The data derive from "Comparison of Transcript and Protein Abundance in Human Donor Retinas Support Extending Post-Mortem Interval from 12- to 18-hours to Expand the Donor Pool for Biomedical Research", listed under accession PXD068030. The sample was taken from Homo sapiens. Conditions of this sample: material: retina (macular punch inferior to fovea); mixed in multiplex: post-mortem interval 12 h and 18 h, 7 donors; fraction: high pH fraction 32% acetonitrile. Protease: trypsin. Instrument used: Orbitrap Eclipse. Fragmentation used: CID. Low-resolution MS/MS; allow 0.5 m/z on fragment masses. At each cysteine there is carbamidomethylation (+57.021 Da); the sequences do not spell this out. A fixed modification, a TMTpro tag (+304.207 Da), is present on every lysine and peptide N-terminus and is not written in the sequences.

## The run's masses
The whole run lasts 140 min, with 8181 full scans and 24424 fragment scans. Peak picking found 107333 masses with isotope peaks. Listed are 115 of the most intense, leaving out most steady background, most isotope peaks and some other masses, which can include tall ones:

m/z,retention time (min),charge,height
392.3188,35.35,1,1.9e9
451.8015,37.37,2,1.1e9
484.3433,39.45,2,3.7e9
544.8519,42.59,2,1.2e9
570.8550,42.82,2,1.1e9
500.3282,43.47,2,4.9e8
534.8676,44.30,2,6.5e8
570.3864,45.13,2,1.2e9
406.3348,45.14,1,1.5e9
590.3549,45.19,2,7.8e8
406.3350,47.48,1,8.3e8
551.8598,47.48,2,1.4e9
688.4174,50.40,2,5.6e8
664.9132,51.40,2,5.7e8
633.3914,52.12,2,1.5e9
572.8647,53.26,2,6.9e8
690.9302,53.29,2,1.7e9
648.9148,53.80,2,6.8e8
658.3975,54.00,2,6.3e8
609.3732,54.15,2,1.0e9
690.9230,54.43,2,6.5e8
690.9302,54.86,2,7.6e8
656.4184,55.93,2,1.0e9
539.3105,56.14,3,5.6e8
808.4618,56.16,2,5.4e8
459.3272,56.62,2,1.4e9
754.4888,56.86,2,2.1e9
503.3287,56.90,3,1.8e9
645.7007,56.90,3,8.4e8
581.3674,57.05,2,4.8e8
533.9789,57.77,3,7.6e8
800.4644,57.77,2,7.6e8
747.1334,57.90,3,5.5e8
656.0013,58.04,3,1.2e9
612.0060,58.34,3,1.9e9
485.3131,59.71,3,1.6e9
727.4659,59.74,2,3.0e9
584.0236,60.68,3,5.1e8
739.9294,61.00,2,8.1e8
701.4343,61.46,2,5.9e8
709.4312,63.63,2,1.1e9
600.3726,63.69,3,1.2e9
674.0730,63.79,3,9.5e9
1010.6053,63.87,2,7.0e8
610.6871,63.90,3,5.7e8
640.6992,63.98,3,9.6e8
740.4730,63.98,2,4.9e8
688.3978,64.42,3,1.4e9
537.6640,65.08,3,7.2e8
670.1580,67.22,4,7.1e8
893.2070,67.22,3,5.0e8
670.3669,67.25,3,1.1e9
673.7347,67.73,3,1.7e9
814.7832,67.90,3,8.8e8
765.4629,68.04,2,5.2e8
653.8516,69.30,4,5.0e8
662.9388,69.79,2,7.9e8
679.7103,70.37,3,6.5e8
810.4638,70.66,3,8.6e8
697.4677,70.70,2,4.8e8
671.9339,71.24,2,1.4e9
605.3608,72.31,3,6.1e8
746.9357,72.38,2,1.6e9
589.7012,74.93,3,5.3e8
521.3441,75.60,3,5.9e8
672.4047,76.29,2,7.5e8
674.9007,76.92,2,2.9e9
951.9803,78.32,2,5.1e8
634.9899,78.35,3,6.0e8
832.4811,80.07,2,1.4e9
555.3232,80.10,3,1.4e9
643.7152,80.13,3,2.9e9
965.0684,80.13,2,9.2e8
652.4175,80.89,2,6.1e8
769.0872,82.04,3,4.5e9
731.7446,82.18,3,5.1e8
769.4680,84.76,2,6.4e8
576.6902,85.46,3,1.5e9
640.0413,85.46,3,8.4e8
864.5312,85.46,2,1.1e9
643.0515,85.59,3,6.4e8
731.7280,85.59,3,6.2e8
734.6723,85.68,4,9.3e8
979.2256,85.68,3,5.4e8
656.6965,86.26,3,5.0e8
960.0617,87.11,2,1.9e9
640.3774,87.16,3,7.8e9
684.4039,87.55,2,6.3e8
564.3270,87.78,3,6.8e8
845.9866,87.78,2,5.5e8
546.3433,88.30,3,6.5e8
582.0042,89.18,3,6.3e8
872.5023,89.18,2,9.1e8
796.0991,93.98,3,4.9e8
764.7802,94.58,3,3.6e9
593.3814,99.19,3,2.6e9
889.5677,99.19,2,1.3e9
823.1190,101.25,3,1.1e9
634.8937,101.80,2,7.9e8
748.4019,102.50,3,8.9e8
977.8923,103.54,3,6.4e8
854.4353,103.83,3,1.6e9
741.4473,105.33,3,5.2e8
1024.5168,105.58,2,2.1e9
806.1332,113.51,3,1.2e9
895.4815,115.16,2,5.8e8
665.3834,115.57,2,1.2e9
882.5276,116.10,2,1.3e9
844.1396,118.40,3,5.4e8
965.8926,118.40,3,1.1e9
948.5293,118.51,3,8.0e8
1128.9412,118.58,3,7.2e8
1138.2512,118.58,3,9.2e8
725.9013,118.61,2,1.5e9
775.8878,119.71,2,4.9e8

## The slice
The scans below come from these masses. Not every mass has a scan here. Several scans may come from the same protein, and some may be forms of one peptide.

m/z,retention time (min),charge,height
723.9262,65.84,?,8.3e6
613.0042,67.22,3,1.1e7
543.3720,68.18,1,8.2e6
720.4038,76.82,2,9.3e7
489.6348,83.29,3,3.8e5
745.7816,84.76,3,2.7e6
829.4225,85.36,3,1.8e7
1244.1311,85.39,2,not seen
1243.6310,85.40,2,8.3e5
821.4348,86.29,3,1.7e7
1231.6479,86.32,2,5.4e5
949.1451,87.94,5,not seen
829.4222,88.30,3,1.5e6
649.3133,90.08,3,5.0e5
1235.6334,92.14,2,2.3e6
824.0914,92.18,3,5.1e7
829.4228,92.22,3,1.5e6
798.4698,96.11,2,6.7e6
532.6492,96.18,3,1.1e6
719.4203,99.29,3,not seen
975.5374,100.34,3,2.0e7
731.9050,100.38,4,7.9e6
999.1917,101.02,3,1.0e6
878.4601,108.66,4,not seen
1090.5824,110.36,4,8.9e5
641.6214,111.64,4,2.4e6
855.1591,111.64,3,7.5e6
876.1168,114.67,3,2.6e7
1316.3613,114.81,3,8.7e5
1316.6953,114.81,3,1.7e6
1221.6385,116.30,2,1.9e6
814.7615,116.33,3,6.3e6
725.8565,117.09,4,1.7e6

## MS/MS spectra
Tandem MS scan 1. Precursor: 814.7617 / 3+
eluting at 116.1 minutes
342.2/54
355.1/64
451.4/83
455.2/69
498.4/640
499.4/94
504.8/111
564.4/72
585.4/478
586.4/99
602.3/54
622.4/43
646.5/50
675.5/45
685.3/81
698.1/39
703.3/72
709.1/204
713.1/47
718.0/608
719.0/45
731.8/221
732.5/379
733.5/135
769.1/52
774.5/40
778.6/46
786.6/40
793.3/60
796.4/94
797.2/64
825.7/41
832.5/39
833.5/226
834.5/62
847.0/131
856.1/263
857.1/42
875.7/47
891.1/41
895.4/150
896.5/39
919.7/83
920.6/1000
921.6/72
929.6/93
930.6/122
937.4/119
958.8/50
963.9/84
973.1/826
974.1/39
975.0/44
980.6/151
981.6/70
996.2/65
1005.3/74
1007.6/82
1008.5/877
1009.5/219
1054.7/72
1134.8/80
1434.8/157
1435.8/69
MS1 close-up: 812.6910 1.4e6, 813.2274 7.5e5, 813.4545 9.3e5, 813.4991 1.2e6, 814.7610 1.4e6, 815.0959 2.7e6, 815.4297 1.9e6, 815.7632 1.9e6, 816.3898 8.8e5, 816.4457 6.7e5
Labelled peaks:
y4	498.4
y5	585.4
y6	732.5
y7	833.5
y8	980.6
y12	1434.8
y12^2	718.0
y13^2	774.5
b3	622.4
b5	895.4
b6	1008.5
b6^2	504.8
b9^2	675.5
b10^2	731.8
b12^2	856.1
b13^2	929.6
b14^2	973.1
b17^2	1134.8
y12-18^2	709.1
b11-18^2	796.4
b12-18^2	847.0
b13-18^2	920.6
b14-18^2	963.9
y4+i	499.4
y5+i	586.4
y6+i	733.5
y7+i	834.5
b5+i	896.5
y8+i	981.6
b6+i	1009.5
y12+i	1435.8
Proposed sequence: MGESWIPEDLFTFSPILR
Conf.: confident

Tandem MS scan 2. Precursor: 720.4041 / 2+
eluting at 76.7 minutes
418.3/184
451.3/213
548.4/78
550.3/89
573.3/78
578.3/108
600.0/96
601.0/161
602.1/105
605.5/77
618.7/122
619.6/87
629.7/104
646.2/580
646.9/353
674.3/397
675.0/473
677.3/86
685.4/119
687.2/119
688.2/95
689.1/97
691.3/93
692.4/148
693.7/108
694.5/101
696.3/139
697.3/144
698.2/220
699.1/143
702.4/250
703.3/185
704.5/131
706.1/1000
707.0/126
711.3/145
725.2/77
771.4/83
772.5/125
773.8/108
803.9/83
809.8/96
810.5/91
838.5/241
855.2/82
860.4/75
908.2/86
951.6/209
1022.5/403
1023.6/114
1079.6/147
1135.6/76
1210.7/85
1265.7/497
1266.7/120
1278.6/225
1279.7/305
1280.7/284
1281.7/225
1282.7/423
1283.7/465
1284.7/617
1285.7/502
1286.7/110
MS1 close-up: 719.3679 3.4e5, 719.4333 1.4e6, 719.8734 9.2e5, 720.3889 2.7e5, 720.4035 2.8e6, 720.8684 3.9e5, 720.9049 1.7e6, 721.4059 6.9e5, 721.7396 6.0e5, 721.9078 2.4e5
Labelled peaks:
y8	1022.5
b1	418.3
b2	578.3
b3	725.2
b4	838.5
b5	951.6
b6	1079.6
b8	1265.7
a2	550.3
a4	810.5
precursor-18^2	711.3
y8+i	1023.6
b8+i	1266.7
Proposed sequence: LCFLLQADR
Conf.: confident

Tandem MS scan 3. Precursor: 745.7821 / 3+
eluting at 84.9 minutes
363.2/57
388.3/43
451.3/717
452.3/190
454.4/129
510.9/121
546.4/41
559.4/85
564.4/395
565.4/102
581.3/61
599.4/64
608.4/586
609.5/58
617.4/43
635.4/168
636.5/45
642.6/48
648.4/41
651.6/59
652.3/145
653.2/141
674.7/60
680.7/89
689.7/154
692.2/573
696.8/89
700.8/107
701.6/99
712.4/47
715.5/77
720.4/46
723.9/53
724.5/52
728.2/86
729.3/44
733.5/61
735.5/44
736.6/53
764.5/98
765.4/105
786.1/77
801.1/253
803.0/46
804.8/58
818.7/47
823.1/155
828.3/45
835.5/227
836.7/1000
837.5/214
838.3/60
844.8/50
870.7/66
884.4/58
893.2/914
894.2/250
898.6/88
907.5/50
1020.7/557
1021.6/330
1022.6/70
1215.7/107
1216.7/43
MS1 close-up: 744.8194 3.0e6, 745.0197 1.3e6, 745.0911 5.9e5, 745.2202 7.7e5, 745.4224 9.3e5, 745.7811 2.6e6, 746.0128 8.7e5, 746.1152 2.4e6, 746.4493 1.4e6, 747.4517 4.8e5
Labelled peaks:
y1	451.3
y2	564.4
y3	635.4
y4	764.5
y5	835.5
y9	1215.7
y9^2	608.4
b5	907.5
b5^2	454.4
b6	1020.7
b7^2	559.4
b10^2	700.8
b11^2	736.6
b12^2	801.1
b13^2	836.7
b14^2	893.2
y2-18	546.4
b10-18^2	692.2
y1+i	452.3
y2+i	565.4
y3+i	636.5
y9+i	1216.7
Proposed sequence: LLTQM[+15.9949]LPPSVAEALK
Conf.: confident

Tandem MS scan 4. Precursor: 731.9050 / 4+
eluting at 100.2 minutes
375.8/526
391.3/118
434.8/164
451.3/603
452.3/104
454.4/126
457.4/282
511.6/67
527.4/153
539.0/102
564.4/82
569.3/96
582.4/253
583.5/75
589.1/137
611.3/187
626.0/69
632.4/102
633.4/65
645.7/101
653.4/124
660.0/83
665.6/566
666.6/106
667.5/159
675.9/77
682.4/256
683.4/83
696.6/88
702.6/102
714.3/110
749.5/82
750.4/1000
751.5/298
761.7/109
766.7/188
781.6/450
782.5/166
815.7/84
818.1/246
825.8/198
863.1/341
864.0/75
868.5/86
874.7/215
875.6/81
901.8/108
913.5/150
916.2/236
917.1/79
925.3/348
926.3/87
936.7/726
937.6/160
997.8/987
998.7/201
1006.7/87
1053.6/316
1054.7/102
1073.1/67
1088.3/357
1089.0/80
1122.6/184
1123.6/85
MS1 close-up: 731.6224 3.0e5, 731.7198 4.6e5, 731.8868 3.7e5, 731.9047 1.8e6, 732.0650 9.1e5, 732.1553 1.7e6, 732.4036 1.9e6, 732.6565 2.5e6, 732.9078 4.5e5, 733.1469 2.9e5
Labelled peaks:
y1	451.3
y2	582.4
y3	653.4
y4	750.4
y4^2	375.8
y5	913.5
y5^2	457.4
y6^2	539.0
y9^2	702.6
y13^2	936.7
y16^2	1073.1
b2	569.3
b3	682.4
b4	781.6
b5	868.5
b7	1053.6
b11^2	761.7
b12^2	818.1
b13^2	874.7
b14^2	925.3
b15^2	1006.7
b16^2	1088.3
b14-18^2	916.2
b15-18^2	997.8
y1+i	452.3
y2+i	583.5
b3+i	683.4
y4+i	751.5
b4+i	782.5
b7+i	1054.7
Proposed sequence: TYLVSGQPLEEIITYYPAMK
Conf.: confident

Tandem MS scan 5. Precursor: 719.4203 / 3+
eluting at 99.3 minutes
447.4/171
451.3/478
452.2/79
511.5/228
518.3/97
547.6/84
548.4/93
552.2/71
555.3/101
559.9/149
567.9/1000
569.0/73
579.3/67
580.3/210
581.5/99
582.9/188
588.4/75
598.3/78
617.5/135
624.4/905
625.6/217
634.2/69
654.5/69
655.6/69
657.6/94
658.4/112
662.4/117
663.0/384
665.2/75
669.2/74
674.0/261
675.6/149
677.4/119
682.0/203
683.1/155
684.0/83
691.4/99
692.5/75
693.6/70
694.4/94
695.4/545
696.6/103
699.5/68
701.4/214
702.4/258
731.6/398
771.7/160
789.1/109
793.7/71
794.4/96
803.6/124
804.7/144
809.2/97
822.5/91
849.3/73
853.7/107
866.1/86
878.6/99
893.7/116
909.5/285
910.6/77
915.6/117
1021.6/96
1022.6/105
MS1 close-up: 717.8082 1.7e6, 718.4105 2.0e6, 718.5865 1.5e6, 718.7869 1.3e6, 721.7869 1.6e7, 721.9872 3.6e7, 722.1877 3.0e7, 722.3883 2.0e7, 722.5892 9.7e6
Labelled peaks:
y1	451.3
y2	580.3
y3	695.4
y4	794.4
y5	909.5
y6	1022.6
b5	822.5
b6	893.7
b7	1021.6
b7^2	511.5
b8^2	567.9
b9^2	624.4
b10^2	682.0
b11^2	731.6
b12^2	789.1
y3-18	677.4
b4-18	691.4
y2+i	581.5
y3+i	696.6
y5+i	910.6
Proposed sequence: FGLSIAQLIDVDEK
Conf.: confident

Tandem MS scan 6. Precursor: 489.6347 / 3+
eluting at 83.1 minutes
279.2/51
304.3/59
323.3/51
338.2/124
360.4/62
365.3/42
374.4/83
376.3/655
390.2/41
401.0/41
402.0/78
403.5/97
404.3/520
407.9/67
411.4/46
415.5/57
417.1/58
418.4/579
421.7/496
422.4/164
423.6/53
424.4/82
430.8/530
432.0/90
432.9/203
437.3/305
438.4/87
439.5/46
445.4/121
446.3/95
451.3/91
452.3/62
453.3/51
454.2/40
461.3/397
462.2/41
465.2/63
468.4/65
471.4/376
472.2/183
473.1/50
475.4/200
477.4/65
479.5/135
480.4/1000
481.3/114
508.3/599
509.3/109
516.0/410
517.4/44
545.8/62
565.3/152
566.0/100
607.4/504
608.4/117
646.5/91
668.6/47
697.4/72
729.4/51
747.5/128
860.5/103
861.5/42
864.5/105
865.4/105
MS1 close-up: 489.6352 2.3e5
Labelled peaks:
y2	338.2
y3	437.3
y4	508.3
y5	607.4
y5^2	304.3
y7^2	411.4
b1	418.4
b2	517.4
b3	646.5
b4	747.5
b5	860.5
b5^2	430.8
b6^2	480.4
b7^2	516.0
b8^2	565.3
b4-18	729.4
b5-18^2	421.7
b6-18^2	471.4
y3+i	438.4
y4+i	509.3
y5+i	608.4
b5+i	861.5
Proposed sequence: LVETLVAVYR
Conf.: confident

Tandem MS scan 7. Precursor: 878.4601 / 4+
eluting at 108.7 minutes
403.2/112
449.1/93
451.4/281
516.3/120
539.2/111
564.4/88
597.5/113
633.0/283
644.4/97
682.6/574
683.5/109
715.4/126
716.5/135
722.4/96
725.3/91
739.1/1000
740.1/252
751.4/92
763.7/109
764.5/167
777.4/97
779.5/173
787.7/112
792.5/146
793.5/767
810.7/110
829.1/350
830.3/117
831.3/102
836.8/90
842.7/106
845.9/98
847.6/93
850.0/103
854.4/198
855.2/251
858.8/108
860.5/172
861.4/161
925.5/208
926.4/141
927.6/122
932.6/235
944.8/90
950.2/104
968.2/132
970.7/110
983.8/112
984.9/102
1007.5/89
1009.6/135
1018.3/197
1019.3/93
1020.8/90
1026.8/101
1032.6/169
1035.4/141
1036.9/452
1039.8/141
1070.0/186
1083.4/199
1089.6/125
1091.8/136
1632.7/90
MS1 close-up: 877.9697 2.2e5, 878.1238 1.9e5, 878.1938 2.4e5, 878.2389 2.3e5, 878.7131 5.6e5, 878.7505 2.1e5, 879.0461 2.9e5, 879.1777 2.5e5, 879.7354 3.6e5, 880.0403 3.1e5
Labelled peaks:
y3	403.2
y4	516.3
y6	716.5
y7	847.6
y15^2	854.4
y18^2	1018.3
y26^3	970.7
b4	715.4
b8^2	597.5
b9^2	633.0
b10^2	682.6
b11^2	739.1
b12^2	787.7
b17^2	1039.8
Proposed sequence: LLALHVLEAVLPACESGVEDDQMAQ[+0.9840]IVER
Conf.: possible
Other possibilities: LLALHVLEAVLPACESGVEDDQMAQIVER with an M+1 precursor - unlikely; LLALHVLEAVLPACESGVEDDQ[+0.9840]MAQIVER - unlikely

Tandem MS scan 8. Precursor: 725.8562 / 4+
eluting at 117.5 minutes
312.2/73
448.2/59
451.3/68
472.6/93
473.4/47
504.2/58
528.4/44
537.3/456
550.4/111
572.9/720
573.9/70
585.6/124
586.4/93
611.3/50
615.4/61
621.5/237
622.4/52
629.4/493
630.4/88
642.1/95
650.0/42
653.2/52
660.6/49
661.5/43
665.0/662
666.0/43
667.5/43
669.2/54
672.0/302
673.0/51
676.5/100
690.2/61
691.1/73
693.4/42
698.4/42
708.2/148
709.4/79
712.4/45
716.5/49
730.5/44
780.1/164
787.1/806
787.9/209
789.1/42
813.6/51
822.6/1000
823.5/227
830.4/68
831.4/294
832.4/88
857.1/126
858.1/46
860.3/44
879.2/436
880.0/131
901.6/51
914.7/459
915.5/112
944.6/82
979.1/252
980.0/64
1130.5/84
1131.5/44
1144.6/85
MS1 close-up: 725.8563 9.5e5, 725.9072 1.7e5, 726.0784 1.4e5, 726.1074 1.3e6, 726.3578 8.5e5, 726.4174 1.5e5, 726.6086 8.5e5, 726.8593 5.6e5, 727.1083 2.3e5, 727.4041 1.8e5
Labelled peaks:
y2	312.2
y8^2	550.4
y10^2	621.5
y11^2	672.0
y13^2	787.1
y14^2	822.6
y15^2	879.2
y16^2	914.7
y17^2	979.1
b2	615.4
b3	716.5
b4	831.4
b5	944.6
b6^2	537.3
b7	1144.6
b7^2	572.9
b8^2	629.4
b9^2	665.0
b11^2	780.1
b14^2	901.6
b3-18	698.4
b13-18^2	857.1
b4+i	832.4
Proposed sequence: YFTDLEALAMVTAAFCHDIDHR
Conf.: confident

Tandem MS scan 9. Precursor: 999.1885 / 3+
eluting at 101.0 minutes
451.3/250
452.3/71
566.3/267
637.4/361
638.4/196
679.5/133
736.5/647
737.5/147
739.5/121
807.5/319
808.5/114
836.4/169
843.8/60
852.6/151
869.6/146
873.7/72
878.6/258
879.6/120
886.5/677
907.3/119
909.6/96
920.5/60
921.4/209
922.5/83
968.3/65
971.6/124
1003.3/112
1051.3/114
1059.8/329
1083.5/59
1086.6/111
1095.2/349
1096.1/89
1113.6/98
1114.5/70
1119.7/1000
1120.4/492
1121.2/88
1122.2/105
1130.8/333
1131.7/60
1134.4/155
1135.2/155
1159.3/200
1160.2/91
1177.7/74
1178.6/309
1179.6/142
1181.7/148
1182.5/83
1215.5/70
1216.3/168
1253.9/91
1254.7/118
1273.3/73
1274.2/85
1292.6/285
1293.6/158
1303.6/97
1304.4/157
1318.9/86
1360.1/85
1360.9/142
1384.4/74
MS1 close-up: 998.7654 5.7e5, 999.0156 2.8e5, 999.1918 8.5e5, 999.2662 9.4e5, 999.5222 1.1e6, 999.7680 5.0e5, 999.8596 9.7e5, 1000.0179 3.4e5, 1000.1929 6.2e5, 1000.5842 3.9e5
Labelled peaks:
y1	451.3
y2	566.3
y3	679.5
y4	736.5
y5	807.5
y6	878.6
y8	1177.7
y13^2	852.6
y14^2	909.6
b5	921.4
b7	1178.6
b8	1292.6
b14^2	1003.3
b15^2	1059.8
b16^2	1095.2
b17^2	1130.8
b18^2	1159.3
b19^2	1215.5
y1+i	452.3
y4+i	737.5
y6+i	879.6
b5+i	922.5
b7+i	1179.6
b8+i	1293.6
Proposed sequence: QCNTLAWNPLDSNWLAAGLDK
Conf.: confident

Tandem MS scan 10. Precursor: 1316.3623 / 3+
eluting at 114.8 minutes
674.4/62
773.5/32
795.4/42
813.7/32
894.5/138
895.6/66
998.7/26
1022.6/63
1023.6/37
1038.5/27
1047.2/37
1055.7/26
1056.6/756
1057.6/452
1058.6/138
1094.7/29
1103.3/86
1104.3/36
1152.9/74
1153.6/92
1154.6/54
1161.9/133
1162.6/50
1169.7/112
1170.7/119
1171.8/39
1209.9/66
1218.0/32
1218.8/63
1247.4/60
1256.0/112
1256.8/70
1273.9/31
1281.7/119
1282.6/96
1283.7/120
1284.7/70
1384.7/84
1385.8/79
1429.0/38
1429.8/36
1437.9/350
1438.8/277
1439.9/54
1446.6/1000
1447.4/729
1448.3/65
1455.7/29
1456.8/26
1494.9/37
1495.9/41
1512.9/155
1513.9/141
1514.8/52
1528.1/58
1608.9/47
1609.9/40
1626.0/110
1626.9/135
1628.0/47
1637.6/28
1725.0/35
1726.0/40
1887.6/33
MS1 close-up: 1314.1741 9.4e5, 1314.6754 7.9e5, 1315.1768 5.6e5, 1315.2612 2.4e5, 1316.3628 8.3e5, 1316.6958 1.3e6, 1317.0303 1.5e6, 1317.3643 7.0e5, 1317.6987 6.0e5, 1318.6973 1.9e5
Labelled peaks:
y6	674.4
y7	773.5
y9	1056.6
y10	1169.7
y11	1283.7
y12	1384.7
y13	1455.7
y14	1512.9
y15	1626.0
y16	1725.0
y19^2	998.7
y24^2	1256.0
b4	795.4
b5	894.5
b6	1022.6
b7	1153.6
b8	1281.7
b17^2	1055.7
b25^2	1446.6
b28^2	1637.6
y14-17	1495.9
b18-18^2	1103.3
b19^2 or y22-17^2	1161.9
b5+i	895.6
b6+i	1023.6
y9+i	1057.6
b7+i	1154.6
b8+i	1282.6
y11+i	1284.7
y12+i	1385.8
y13+i	1456.8
y14+i	1513.9
y15+i	1626.9
y16+i	1726.0
Proposed sequence: TEFLVQMQGVGNNNDGTLVLGATNIPWVLDSAIR
Conf.: confident

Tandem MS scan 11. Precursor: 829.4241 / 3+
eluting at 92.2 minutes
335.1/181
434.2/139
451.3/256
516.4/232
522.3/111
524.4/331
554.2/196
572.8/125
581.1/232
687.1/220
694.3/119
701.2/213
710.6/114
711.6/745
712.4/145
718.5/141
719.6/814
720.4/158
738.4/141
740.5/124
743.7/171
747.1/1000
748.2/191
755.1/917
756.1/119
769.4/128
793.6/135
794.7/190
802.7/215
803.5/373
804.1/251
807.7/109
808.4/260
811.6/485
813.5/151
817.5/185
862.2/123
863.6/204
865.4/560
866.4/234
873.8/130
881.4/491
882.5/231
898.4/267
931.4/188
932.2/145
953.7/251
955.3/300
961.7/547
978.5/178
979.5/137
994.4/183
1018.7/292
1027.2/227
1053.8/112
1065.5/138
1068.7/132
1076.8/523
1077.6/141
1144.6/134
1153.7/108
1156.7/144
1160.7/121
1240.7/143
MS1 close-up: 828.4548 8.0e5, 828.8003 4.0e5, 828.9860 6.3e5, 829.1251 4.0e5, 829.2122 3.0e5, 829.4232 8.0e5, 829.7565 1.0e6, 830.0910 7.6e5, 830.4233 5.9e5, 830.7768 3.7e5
Labelled peaks:
y2	335.1
y3	434.2
y4	581.1
y7	881.4
y8	994.4
y9	1065.5
b8	1144.6
b10^2	711.6
b11^2	747.1
b12^2	803.5
b15^2	953.7
b16^2	1027.2
b17^2	1076.8
b18^2	1156.7
y9-18^2	524.4
y12-18^2	719.6
y13-18^2	755.1
b12-18^2	794.7
y7+i	882.5
Proposed sequence: MVPTINAINYALGNEM[+15.9949]VCR
Conf.: possible
Other possibilities: M[+15.9949]VPTINAINYALGNEMVCR - possible
Same sequence; the site is what is uncertain.

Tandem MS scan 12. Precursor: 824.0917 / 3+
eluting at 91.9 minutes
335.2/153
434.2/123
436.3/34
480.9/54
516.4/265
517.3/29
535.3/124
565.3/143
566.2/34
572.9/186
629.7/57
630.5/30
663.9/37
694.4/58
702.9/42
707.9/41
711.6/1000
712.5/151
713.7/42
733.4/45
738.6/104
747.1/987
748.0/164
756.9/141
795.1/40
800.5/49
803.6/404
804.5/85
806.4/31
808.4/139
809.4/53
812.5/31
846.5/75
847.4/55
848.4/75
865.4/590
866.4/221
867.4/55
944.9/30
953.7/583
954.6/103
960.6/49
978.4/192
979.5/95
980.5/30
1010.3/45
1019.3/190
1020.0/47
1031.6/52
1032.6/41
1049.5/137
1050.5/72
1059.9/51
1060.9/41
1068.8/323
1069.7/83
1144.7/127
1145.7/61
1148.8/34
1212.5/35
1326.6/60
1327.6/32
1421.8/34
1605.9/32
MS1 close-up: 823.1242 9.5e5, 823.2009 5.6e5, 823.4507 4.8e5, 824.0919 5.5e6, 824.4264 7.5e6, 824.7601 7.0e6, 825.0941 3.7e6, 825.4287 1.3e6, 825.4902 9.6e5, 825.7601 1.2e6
Labelled peaks:
y2	335.2
y3	434.2
y4	565.3
y5	694.4
y6	808.4
y7	865.4
y8	978.4
y9	1049.5
y10	1212.5
y11	1326.6
y11^2	663.9
b1	436.3
b2	535.3
b4	733.4
b5	846.5
b6	960.6
b7	1031.6
b8	1144.7
b8^2	572.9
b10	1421.8
b10^2	711.6
b11^2	747.1
b12	1605.9
b12^2	803.6
b15^2	953.7
b16^2	1019.3
b17^2	1068.8
b18^2	1148.8
y7-17	848.4
y9-18^2 or b7^2	516.4
y4+i	566.2
y6+i	809.4
y7+i	866.4
y8+i	979.5
b7+i	1032.6
y9+i	1050.5
b8+i	1145.7
y11+i	1327.6
Proposed sequence: MVPTINAINYALGNEMVCR
Conf.: confident

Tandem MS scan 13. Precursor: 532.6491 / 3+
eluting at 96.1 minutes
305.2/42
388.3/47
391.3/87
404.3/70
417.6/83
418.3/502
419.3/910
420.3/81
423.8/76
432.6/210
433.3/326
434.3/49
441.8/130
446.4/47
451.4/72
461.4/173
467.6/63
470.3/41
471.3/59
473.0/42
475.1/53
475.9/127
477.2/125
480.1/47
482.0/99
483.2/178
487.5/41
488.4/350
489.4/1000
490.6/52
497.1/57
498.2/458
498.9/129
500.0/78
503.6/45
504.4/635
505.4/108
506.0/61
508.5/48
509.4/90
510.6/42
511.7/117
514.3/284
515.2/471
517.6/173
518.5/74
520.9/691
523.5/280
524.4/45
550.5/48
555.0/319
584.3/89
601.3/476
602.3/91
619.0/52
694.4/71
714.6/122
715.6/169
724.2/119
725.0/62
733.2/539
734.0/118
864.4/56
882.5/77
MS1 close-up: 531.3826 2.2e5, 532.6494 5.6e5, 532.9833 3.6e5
Labelled peaks:
y4	488.4
y5	601.3
y6	714.6
b1	418.3
b3	694.4
b5	882.5
b5^2	441.8
b6^2	498.2
b7^2	555.0
b8^2	619.0
b10^2	733.2
y4-17	471.3
b6-18^2	489.4
b10-18^2	724.2
y5+i	602.3
Proposed sequence: IIYSTLLQNNI
Conf.: probable

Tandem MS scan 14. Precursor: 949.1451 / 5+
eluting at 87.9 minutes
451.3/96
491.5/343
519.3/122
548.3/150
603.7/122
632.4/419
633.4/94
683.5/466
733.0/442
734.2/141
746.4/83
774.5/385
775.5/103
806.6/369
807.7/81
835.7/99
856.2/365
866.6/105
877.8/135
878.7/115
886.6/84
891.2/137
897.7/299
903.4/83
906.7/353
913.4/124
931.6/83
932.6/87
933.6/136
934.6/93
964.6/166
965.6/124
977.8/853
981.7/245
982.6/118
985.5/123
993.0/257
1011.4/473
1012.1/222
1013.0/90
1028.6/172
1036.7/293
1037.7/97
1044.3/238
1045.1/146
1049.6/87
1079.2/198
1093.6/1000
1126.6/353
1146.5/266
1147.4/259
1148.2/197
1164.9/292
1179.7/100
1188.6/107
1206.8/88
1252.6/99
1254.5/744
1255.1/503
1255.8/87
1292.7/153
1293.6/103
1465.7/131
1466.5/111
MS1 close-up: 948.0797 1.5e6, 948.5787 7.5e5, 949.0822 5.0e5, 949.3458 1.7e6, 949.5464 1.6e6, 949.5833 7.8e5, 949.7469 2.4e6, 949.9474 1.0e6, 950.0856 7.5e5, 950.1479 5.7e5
Labelled peaks:
y1	451.3
y2	548.3
y4	774.5
y5	1206.8
y7^2	746.4
y10^2	931.6
y12^2	1036.7
y17^3	977.8
y18^3	1011.4
y20^3	1093.6
y21^3	1126.6
y22^3	1164.9
y25^3	1254.5
b2	519.3
b3	632.4
b5	866.6
b6	981.7
b8	1179.7
b10^2	683.5
b11^2	733.0
b12^2	806.6
b13^2	856.2
b14^2	906.7
b19^3	891.2
b25^3	1146.5
b6^2 or a2	491.5
y23^3 or y5-18	1188.6
b3+i	633.4
y4+i	775.5
b6+i	982.6
Proposed sequence: TLLPHDPTADVFVTPAEEKPIEIQWVKPEPK
Conf.: confident

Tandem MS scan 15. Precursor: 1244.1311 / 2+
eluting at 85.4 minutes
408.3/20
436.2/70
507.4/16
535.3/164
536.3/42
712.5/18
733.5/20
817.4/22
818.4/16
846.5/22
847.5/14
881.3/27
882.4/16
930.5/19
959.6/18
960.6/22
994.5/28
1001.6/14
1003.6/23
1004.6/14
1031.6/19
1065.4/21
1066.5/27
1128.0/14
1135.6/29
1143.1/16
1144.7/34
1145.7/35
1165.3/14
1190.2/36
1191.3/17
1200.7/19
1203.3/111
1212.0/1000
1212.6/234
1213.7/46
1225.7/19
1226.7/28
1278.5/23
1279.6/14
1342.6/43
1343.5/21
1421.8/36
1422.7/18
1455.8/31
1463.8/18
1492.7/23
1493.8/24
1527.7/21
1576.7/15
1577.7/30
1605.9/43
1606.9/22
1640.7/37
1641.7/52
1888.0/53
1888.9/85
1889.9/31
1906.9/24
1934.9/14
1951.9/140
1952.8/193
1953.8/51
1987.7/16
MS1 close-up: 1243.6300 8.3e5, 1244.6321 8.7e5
Labelled peaks:
y7	881.3
y8	994.5
y9	1065.4
y11	1342.6
y14	1640.7
y17	1951.9
b1	436.2
b2	535.3
b4	733.5
b5	846.5
b6	960.6
b7	1031.6
b8	1144.7
b10	1421.8
b11	1492.7
b12	1605.9
b15-18	1888.0
b15-17	1888.9
a1	408.3
a7	1003.6
b2+i	536.3
b5+i	847.5
y7+i	882.4
y11+i	1343.5
b10+i	1422.7
b11+i	1493.8
b12+i	1606.9
b15-17+i	1889.9
y17+i	1952.8
Proposed sequence: MVPTINAINYALGNEM[+15.9949]VCR with an M+1 precursor
Conf.: confident

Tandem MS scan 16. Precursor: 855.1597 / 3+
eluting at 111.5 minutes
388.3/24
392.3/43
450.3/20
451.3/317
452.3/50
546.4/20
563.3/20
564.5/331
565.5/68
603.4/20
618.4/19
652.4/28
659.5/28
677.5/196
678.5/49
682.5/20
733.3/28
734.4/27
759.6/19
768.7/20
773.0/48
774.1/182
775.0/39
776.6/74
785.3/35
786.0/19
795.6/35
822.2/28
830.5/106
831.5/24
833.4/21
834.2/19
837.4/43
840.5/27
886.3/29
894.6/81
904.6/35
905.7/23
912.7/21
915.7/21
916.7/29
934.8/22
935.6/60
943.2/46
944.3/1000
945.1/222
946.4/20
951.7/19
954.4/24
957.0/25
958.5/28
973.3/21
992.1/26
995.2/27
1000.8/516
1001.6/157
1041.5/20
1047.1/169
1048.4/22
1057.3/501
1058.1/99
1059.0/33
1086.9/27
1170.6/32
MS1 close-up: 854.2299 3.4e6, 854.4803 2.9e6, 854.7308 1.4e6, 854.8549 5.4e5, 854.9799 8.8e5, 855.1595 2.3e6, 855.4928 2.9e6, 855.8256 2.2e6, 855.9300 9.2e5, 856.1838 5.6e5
Labelled peaks:
y1	451.3
y2	564.5
y3	677.5
y4	776.6
y5	904.6
b1	392.3
b3	618.4
b4	733.3
b6	958.5
b8	1170.6
b11^2	774.1
b13^2	894.6
b14^2	944.3
b15^2	1000.8
b16^2	1057.3
y3-18	659.5
b5 or b12^2	830.5
y1+i	452.3
y2+i	565.5
y3+i	678.5
y5+i	905.7
Proposed sequence: SPEDPQVLDNFLQVLIK
Conf.: confident

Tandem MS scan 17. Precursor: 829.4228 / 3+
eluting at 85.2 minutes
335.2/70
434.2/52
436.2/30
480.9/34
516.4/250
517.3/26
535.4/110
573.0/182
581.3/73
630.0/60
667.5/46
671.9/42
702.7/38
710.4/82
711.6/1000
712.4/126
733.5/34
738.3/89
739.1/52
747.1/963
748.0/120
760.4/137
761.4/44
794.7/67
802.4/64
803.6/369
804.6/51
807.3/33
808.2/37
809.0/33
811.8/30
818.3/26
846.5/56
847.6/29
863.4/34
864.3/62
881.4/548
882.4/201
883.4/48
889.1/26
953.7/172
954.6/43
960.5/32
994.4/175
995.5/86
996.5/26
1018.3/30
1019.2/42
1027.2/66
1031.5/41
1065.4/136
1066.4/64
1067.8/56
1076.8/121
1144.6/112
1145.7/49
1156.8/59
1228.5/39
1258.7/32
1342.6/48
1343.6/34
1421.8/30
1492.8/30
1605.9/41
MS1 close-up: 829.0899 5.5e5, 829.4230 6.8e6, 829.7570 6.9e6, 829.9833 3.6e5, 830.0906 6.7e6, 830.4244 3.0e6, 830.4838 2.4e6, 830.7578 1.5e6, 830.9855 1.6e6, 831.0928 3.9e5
Compared with scan 12, this peptide measures about 15.99 Da heavier. Recurring here: that scan's b10, b10^2, b11^2, b12, b12^2, b15^2, y2 and y3. Shifted by that mass, divided by the ion's charge: that scan's b16^2 to 1027.2, b17^2 to 1076.8, b18^2 to 1156.8, y4 to 581.3, y5 to 710.4.
Labelled peaks:
y2	335.2
y3	434.2
y4	581.3
y5	710.4
y7	881.4
y8	994.4
y9	1065.4
y10	1228.5
y11	1342.6
y11^2	671.9
b1	436.2
b2	535.4
b4	733.5
b5	846.5
b6	960.5
b7	1031.5
b7^2	516.4
b8	1144.6
b8^2	573.0
b9	1258.7
b9^2	630.0
b10	1421.8
b10^2	711.6
b11	1492.8
b11^2	747.1
b12	1605.9
b12^2	803.6
b14^2	889.1
b15^2	953.7
b16^2	1027.2
b17^2	1076.8
b18^2	1156.8
y6-17	807.3
y7-18	863.4
y7-17	864.3
b17-18^2	1067.8
b11-18^2 or b11-17^2	738.3
b5+i	847.6
y7+i	882.4
y8+i	995.5
y9+i	1066.4
b8+i	1145.7
y11+i	1343.6
Proposed sequence: MVPTINAINYALGNEM[+15.9949]VCR
Conf.: confident

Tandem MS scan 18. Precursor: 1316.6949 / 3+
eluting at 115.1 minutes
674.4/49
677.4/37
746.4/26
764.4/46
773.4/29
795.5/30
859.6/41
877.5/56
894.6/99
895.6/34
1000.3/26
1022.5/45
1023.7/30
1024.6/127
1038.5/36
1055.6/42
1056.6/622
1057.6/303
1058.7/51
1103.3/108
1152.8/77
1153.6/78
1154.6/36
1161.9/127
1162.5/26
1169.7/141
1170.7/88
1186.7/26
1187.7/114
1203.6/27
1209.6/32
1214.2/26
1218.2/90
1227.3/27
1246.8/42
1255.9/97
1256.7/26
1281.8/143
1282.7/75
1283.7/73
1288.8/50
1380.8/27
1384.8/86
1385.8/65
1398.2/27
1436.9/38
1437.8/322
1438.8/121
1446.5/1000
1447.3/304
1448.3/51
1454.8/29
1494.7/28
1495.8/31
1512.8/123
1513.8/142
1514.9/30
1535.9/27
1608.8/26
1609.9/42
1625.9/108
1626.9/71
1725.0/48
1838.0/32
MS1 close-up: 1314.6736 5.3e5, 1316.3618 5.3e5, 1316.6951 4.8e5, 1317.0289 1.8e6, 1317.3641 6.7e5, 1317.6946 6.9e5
Labelled peaks:
y6	674.4
y7	773.4
y9	1056.6
y10	1169.7
y12	1384.8
y14	1512.8
y15	1625.9
y16	1725.0
y17	1838.0
y23^2	1227.3
y24^2	1255.9
b4	795.5
b5	894.6
b6	1022.5
b7	1153.6
b8	1281.8
b10	1437.8
b12	1608.8
b17^2	1055.6
b19^2	1161.9
b25^2	1446.5
y9-18	1038.5
y14-17	1495.8
b18-18^2	1103.3
b24-18^2	1380.8
b20^2 or y23-18^2	1218.2
b5+i	895.6
b6+i	1023.7
y9+i	1057.6
b7+i	1154.6
y10+i	1170.7
b8+i	1282.7
y12+i	1385.8
y14+i	1513.8
y15+i	1626.9
Proposed sequence: TEFLVQMQGVGNNNDGTLVLGATNIPWVLDSAIR with an M+1 precursor
Conf.: probable

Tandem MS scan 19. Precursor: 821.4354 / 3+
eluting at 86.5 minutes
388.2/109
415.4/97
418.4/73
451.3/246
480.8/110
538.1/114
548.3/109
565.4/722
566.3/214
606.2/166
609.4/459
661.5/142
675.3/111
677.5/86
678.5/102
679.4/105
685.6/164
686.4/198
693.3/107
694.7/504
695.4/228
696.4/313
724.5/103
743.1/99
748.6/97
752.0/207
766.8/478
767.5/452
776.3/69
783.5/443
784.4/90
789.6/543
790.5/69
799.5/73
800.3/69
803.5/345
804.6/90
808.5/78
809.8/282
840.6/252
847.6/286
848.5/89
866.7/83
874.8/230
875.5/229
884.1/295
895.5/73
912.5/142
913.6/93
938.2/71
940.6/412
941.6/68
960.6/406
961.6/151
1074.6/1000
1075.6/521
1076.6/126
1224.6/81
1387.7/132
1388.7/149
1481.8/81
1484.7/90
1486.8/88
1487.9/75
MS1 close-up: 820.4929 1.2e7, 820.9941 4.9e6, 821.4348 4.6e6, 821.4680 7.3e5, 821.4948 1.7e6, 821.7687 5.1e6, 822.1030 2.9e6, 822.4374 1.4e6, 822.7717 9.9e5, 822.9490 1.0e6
Labelled peaks:
y1	451.3
y2	565.4
y3	696.4
y4	783.5
y5	912.5
y6	1075.6
y9	1388.7
y10^2	752.0
y11^2	808.5
b1	418.4
b3	661.5
b4	748.6
b5	847.6
b6	960.6
b7	1074.6
b10	1387.7
b11^2	776.3
b12^2	840.6
b13^2	884.1
y3-18	678.5
y3-17	679.4
y5-17	895.5
y10-18	1484.7
y11-18^2	799.5
b14-18^2	940.6
b10^2 or y9^2	694.7
y2+i	566.3
y4+i	784.4
b5+i	848.5
y5+i	913.6
b6+i	961.6
y6+i	1076.6
Proposed sequence: LGWSVLNPDTYESMNK
Conf.: confident

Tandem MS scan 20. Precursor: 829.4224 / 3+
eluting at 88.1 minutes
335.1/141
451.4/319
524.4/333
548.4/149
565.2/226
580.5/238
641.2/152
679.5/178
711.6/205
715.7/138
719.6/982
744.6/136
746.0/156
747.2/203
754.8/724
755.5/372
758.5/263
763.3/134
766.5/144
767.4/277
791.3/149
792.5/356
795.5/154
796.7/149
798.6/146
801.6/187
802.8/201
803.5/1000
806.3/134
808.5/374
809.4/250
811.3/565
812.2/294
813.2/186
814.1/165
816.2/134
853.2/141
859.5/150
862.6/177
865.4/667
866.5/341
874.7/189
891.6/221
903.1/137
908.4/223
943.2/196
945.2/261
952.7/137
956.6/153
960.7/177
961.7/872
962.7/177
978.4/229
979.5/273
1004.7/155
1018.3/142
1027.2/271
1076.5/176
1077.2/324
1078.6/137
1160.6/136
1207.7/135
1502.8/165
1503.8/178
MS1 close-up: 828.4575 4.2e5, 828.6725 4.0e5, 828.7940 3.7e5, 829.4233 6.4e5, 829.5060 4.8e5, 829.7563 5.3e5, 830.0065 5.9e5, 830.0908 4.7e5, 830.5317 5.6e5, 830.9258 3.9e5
The same precursor as scan 17, but 3 min later. A modification may sit on another residue here, which would move the fragments between the two sites. Shared peaks include scan 17's b16^2, b17^2 and y2.
Labelled peaks:
y2	335.1
y4	565.2
y6	808.5
y7	865.4
y8	978.4
b5	862.6
b7^2	524.4
b8	1160.6
b10^2	719.6
b11^2	754.8
b12^2	811.3
b15^2	961.7
b16^2	1027.2
b17^2	1076.5
y6-17	791.3
b11-18^2	746.0
b15-18^2	952.7
y18^2 or b16-18^2	1018.3
y6+i	809.4
y7+i	866.5
Proposed sequence: M[+15.9949]VPTINAINYALGNEMVCR
Conf.: confident

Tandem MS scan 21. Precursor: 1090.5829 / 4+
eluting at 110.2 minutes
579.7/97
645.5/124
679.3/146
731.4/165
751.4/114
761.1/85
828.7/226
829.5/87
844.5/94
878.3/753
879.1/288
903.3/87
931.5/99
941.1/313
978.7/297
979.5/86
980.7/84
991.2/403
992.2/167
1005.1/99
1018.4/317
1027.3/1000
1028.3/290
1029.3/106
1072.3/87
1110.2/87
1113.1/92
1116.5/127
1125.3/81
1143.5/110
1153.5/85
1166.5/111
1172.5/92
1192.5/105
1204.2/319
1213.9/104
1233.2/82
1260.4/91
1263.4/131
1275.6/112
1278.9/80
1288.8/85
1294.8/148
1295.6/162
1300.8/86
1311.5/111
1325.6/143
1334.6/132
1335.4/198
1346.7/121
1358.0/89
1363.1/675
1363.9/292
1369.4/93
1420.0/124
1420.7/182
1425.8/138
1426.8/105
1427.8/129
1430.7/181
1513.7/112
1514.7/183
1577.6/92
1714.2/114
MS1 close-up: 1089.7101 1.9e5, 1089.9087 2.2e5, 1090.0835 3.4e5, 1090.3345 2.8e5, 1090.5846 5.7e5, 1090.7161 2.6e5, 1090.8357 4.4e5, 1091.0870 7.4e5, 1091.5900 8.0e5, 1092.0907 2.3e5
Labelled peaks:
y5	731.4
y7	931.5
y9	1204.2
y10	1275.6
y20^2	1369.4
y21^2	1420.0
b11	1420.7
b17^2	1213.9
b19^2	1334.6
b20^2	1363.1
b24^2	1577.6
b26^2	1714.2
a9	1166.5
b14^2 or y8-17	1027.3
Proposed sequence: LSAGETETTLLVTKPLYELGQNDACLSLCWLPR with an M+2 precursor
Conf.: likely
Other possibilities: LSAGETETTLLVTKPLYELGQ[+0.9840]NDACLSLCWLPR with an M+1 precursor - unlikely; LSAGETETTLLVTKPLYELGQN[+0.9840]DACLSLCWLPR with an M+1 precursor - unlikely
The extra dalton could be deamidation or an isotope peak.

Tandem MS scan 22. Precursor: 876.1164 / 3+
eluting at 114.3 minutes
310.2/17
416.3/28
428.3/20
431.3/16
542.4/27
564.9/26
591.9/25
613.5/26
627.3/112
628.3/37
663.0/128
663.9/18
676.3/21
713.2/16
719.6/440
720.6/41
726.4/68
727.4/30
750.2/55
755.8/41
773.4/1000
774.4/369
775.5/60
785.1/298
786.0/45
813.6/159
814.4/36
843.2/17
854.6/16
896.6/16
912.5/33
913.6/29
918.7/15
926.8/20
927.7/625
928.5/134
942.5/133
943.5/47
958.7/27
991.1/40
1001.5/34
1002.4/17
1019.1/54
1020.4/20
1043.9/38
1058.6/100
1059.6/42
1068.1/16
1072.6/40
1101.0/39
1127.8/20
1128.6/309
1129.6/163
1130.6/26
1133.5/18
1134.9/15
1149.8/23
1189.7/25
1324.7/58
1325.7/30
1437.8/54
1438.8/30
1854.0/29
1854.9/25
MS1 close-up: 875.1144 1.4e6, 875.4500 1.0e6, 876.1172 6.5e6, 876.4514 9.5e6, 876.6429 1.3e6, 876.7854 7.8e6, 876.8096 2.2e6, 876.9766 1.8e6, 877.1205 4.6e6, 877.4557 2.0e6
Labelled peaks:
y4	416.3
y6	676.3
y7	773.4
y9	1001.5
y10	1058.6
y11	1189.7
y14^2	750.2
b5	942.5
b6	1128.6
b8	1324.7
b8^2	663.0
b9	1437.8
b9^2	719.6
b10^2	785.1
b11^2	813.6
b13	1854.0
b13^2	927.7
b17^2	1149.8
y7+i	774.4
b5+i	943.5
y9+i	1002.4
y10+i	1059.6
b6+i	1129.6
b8+i	1325.7
b9+i	1438.8
b13+i	1854.9
Proposed sequence: EFFDVWPVLMGEVPPYSGPR
Conf.: confident

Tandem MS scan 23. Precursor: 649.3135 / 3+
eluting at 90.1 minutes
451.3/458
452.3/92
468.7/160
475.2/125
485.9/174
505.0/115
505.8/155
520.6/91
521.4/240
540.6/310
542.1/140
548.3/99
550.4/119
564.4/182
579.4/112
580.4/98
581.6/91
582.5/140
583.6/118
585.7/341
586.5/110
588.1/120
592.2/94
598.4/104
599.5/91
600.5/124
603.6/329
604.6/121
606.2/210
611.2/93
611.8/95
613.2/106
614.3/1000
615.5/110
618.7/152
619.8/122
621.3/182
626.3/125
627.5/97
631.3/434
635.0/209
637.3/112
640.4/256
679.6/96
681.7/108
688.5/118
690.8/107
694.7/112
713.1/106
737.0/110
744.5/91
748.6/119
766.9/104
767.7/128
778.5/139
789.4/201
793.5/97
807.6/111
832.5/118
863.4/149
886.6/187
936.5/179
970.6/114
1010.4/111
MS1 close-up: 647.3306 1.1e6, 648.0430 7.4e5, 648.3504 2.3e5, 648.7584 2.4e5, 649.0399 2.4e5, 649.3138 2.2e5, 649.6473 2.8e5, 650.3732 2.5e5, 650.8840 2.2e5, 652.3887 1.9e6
Labelled peaks:
y3	475.2
y4	588.1
y6	863.4
y7	1010.4
y7^2	505.8
y8^2	579.4
b3	626.3
b4	789.4
b5	936.5
b11^2	886.6
Proposed sequence: GTYYFFDCLNWR
Conf.: probable

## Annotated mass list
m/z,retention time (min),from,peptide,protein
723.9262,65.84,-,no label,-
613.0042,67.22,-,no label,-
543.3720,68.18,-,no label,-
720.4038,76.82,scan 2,LCFLLQADR,PDE6A
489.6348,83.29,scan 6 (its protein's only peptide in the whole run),LVETLVAVYR,ALS2 (rests on one peptide)
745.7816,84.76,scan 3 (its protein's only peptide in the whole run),LLTQM[+15.9949]LPPSVAEALK,GUCY2D (rests on one peptide)
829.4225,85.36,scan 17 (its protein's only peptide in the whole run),MVPTINAINYALGNEM[+15.9949]VCR,RGR (rests on one peptide)
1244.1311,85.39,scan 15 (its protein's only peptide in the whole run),MVPTINAINYALGNEM[+15.9949]VCR with an M+1 precursor,RGR (rests on one peptide)
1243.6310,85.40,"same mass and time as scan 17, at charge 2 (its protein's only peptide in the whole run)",MVPTINAINYALGNEM[+15.9949]VCR,RGR (rests on one peptide)
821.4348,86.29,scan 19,LGWSVLNPDTYESMNK,PDE6A
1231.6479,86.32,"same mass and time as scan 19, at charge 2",LGWSVLNPDTYESMNK,PDE6A
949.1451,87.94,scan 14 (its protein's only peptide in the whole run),TLLPHDPTADVFVTPAEEKPIEIQWVKPEPK,BRIX1 (rests on one peptide)
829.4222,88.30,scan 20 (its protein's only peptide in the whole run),M[+15.9949]VPTINAINYALGNEMVCR,RGR (rests on one peptide)
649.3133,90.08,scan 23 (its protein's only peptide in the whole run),GTYYFFDCLNWR,CNOT2 (rests on one peptide)
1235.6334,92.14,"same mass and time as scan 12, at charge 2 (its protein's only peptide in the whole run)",MVPTINAINYALGNEMVCR,RGR (rests on one peptide)
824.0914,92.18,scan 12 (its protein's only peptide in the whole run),MVPTINAINYALGNEMVCR,RGR (rests on one peptide)
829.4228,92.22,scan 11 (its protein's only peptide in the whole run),MVPTINAINYALGNEM[+15.9949]VCR (site uncertain),RGR (rests on one peptide)
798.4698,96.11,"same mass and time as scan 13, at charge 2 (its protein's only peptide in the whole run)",IIYSTLLQNNI,SLC25A46 (rests on one peptide)
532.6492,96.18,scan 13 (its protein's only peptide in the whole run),IIYSTLLQNNI,SLC25A46 (rests on one peptide)
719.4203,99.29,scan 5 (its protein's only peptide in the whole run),FGLSIAQLIDVDEK,CHRNA4 (or a close relative) (rests on one peptide)
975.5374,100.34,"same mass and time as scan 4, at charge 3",TYLVSGQPLEEIITYYPAMK,PTGES2
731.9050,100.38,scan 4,TYLVSGQPLEEIITYYPAMK,PTGES2
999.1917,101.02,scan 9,QCNTLAWNPLDSNWLAAGLDK,MIOS
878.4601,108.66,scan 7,LLALHVLEAVLPACESGVEDDQMAQ[+0.9840]IVER (only a guess),"HERC1, if the peptide is right"
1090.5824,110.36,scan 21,LSAGETETTLLVTKPLYELGQNDACLSLCWLPR with an M+2 precursor (uncertain),MIOS
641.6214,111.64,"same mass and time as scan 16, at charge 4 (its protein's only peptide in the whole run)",SPEDPQVLDNFLQVLIK,PDK3 (rests on one peptide)
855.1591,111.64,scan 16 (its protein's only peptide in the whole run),SPEDPQVLDNFLQVLIK,PDK3 (rests on one peptide)
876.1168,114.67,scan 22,EFFDVWPVLMGEVPPYSGPR,PDE6A
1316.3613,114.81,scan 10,TEFLVQMQGVGNNNDGTLVLGATNIPWVLDSAIR,VPS4A
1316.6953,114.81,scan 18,TEFLVQMQGVGNNNDGTLVLGATNIPWVLDSAIR with an M+1 precursor,VPS4A
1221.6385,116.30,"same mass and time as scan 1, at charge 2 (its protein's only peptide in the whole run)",MGESWIPEDLFTFSPILR,COX15 (rests on one peptide)
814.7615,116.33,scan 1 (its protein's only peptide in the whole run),MGESWIPEDLFTFSPILR,COX15 (rests on one peptide)
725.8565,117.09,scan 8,YFTDLEALAMVTAAFCHDIDHR,PDE6A

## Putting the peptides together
- Scans 2, 8, 19 and 22: 4 peptides of Rod cGMP-specific 3',5'-cyclic phosphodiesterase subunit alpha (PDE6A, P16499). These scans cover residues 85-93, 287-306, 427-442 and 583-604 of its 860 residues.
- Scans 9 and 21: 2 peptides of GATOR2 complex protein MIOS (MIOS, Q9NXC5). These scans cover residues 115-135 and 163-195 of its 875 residues.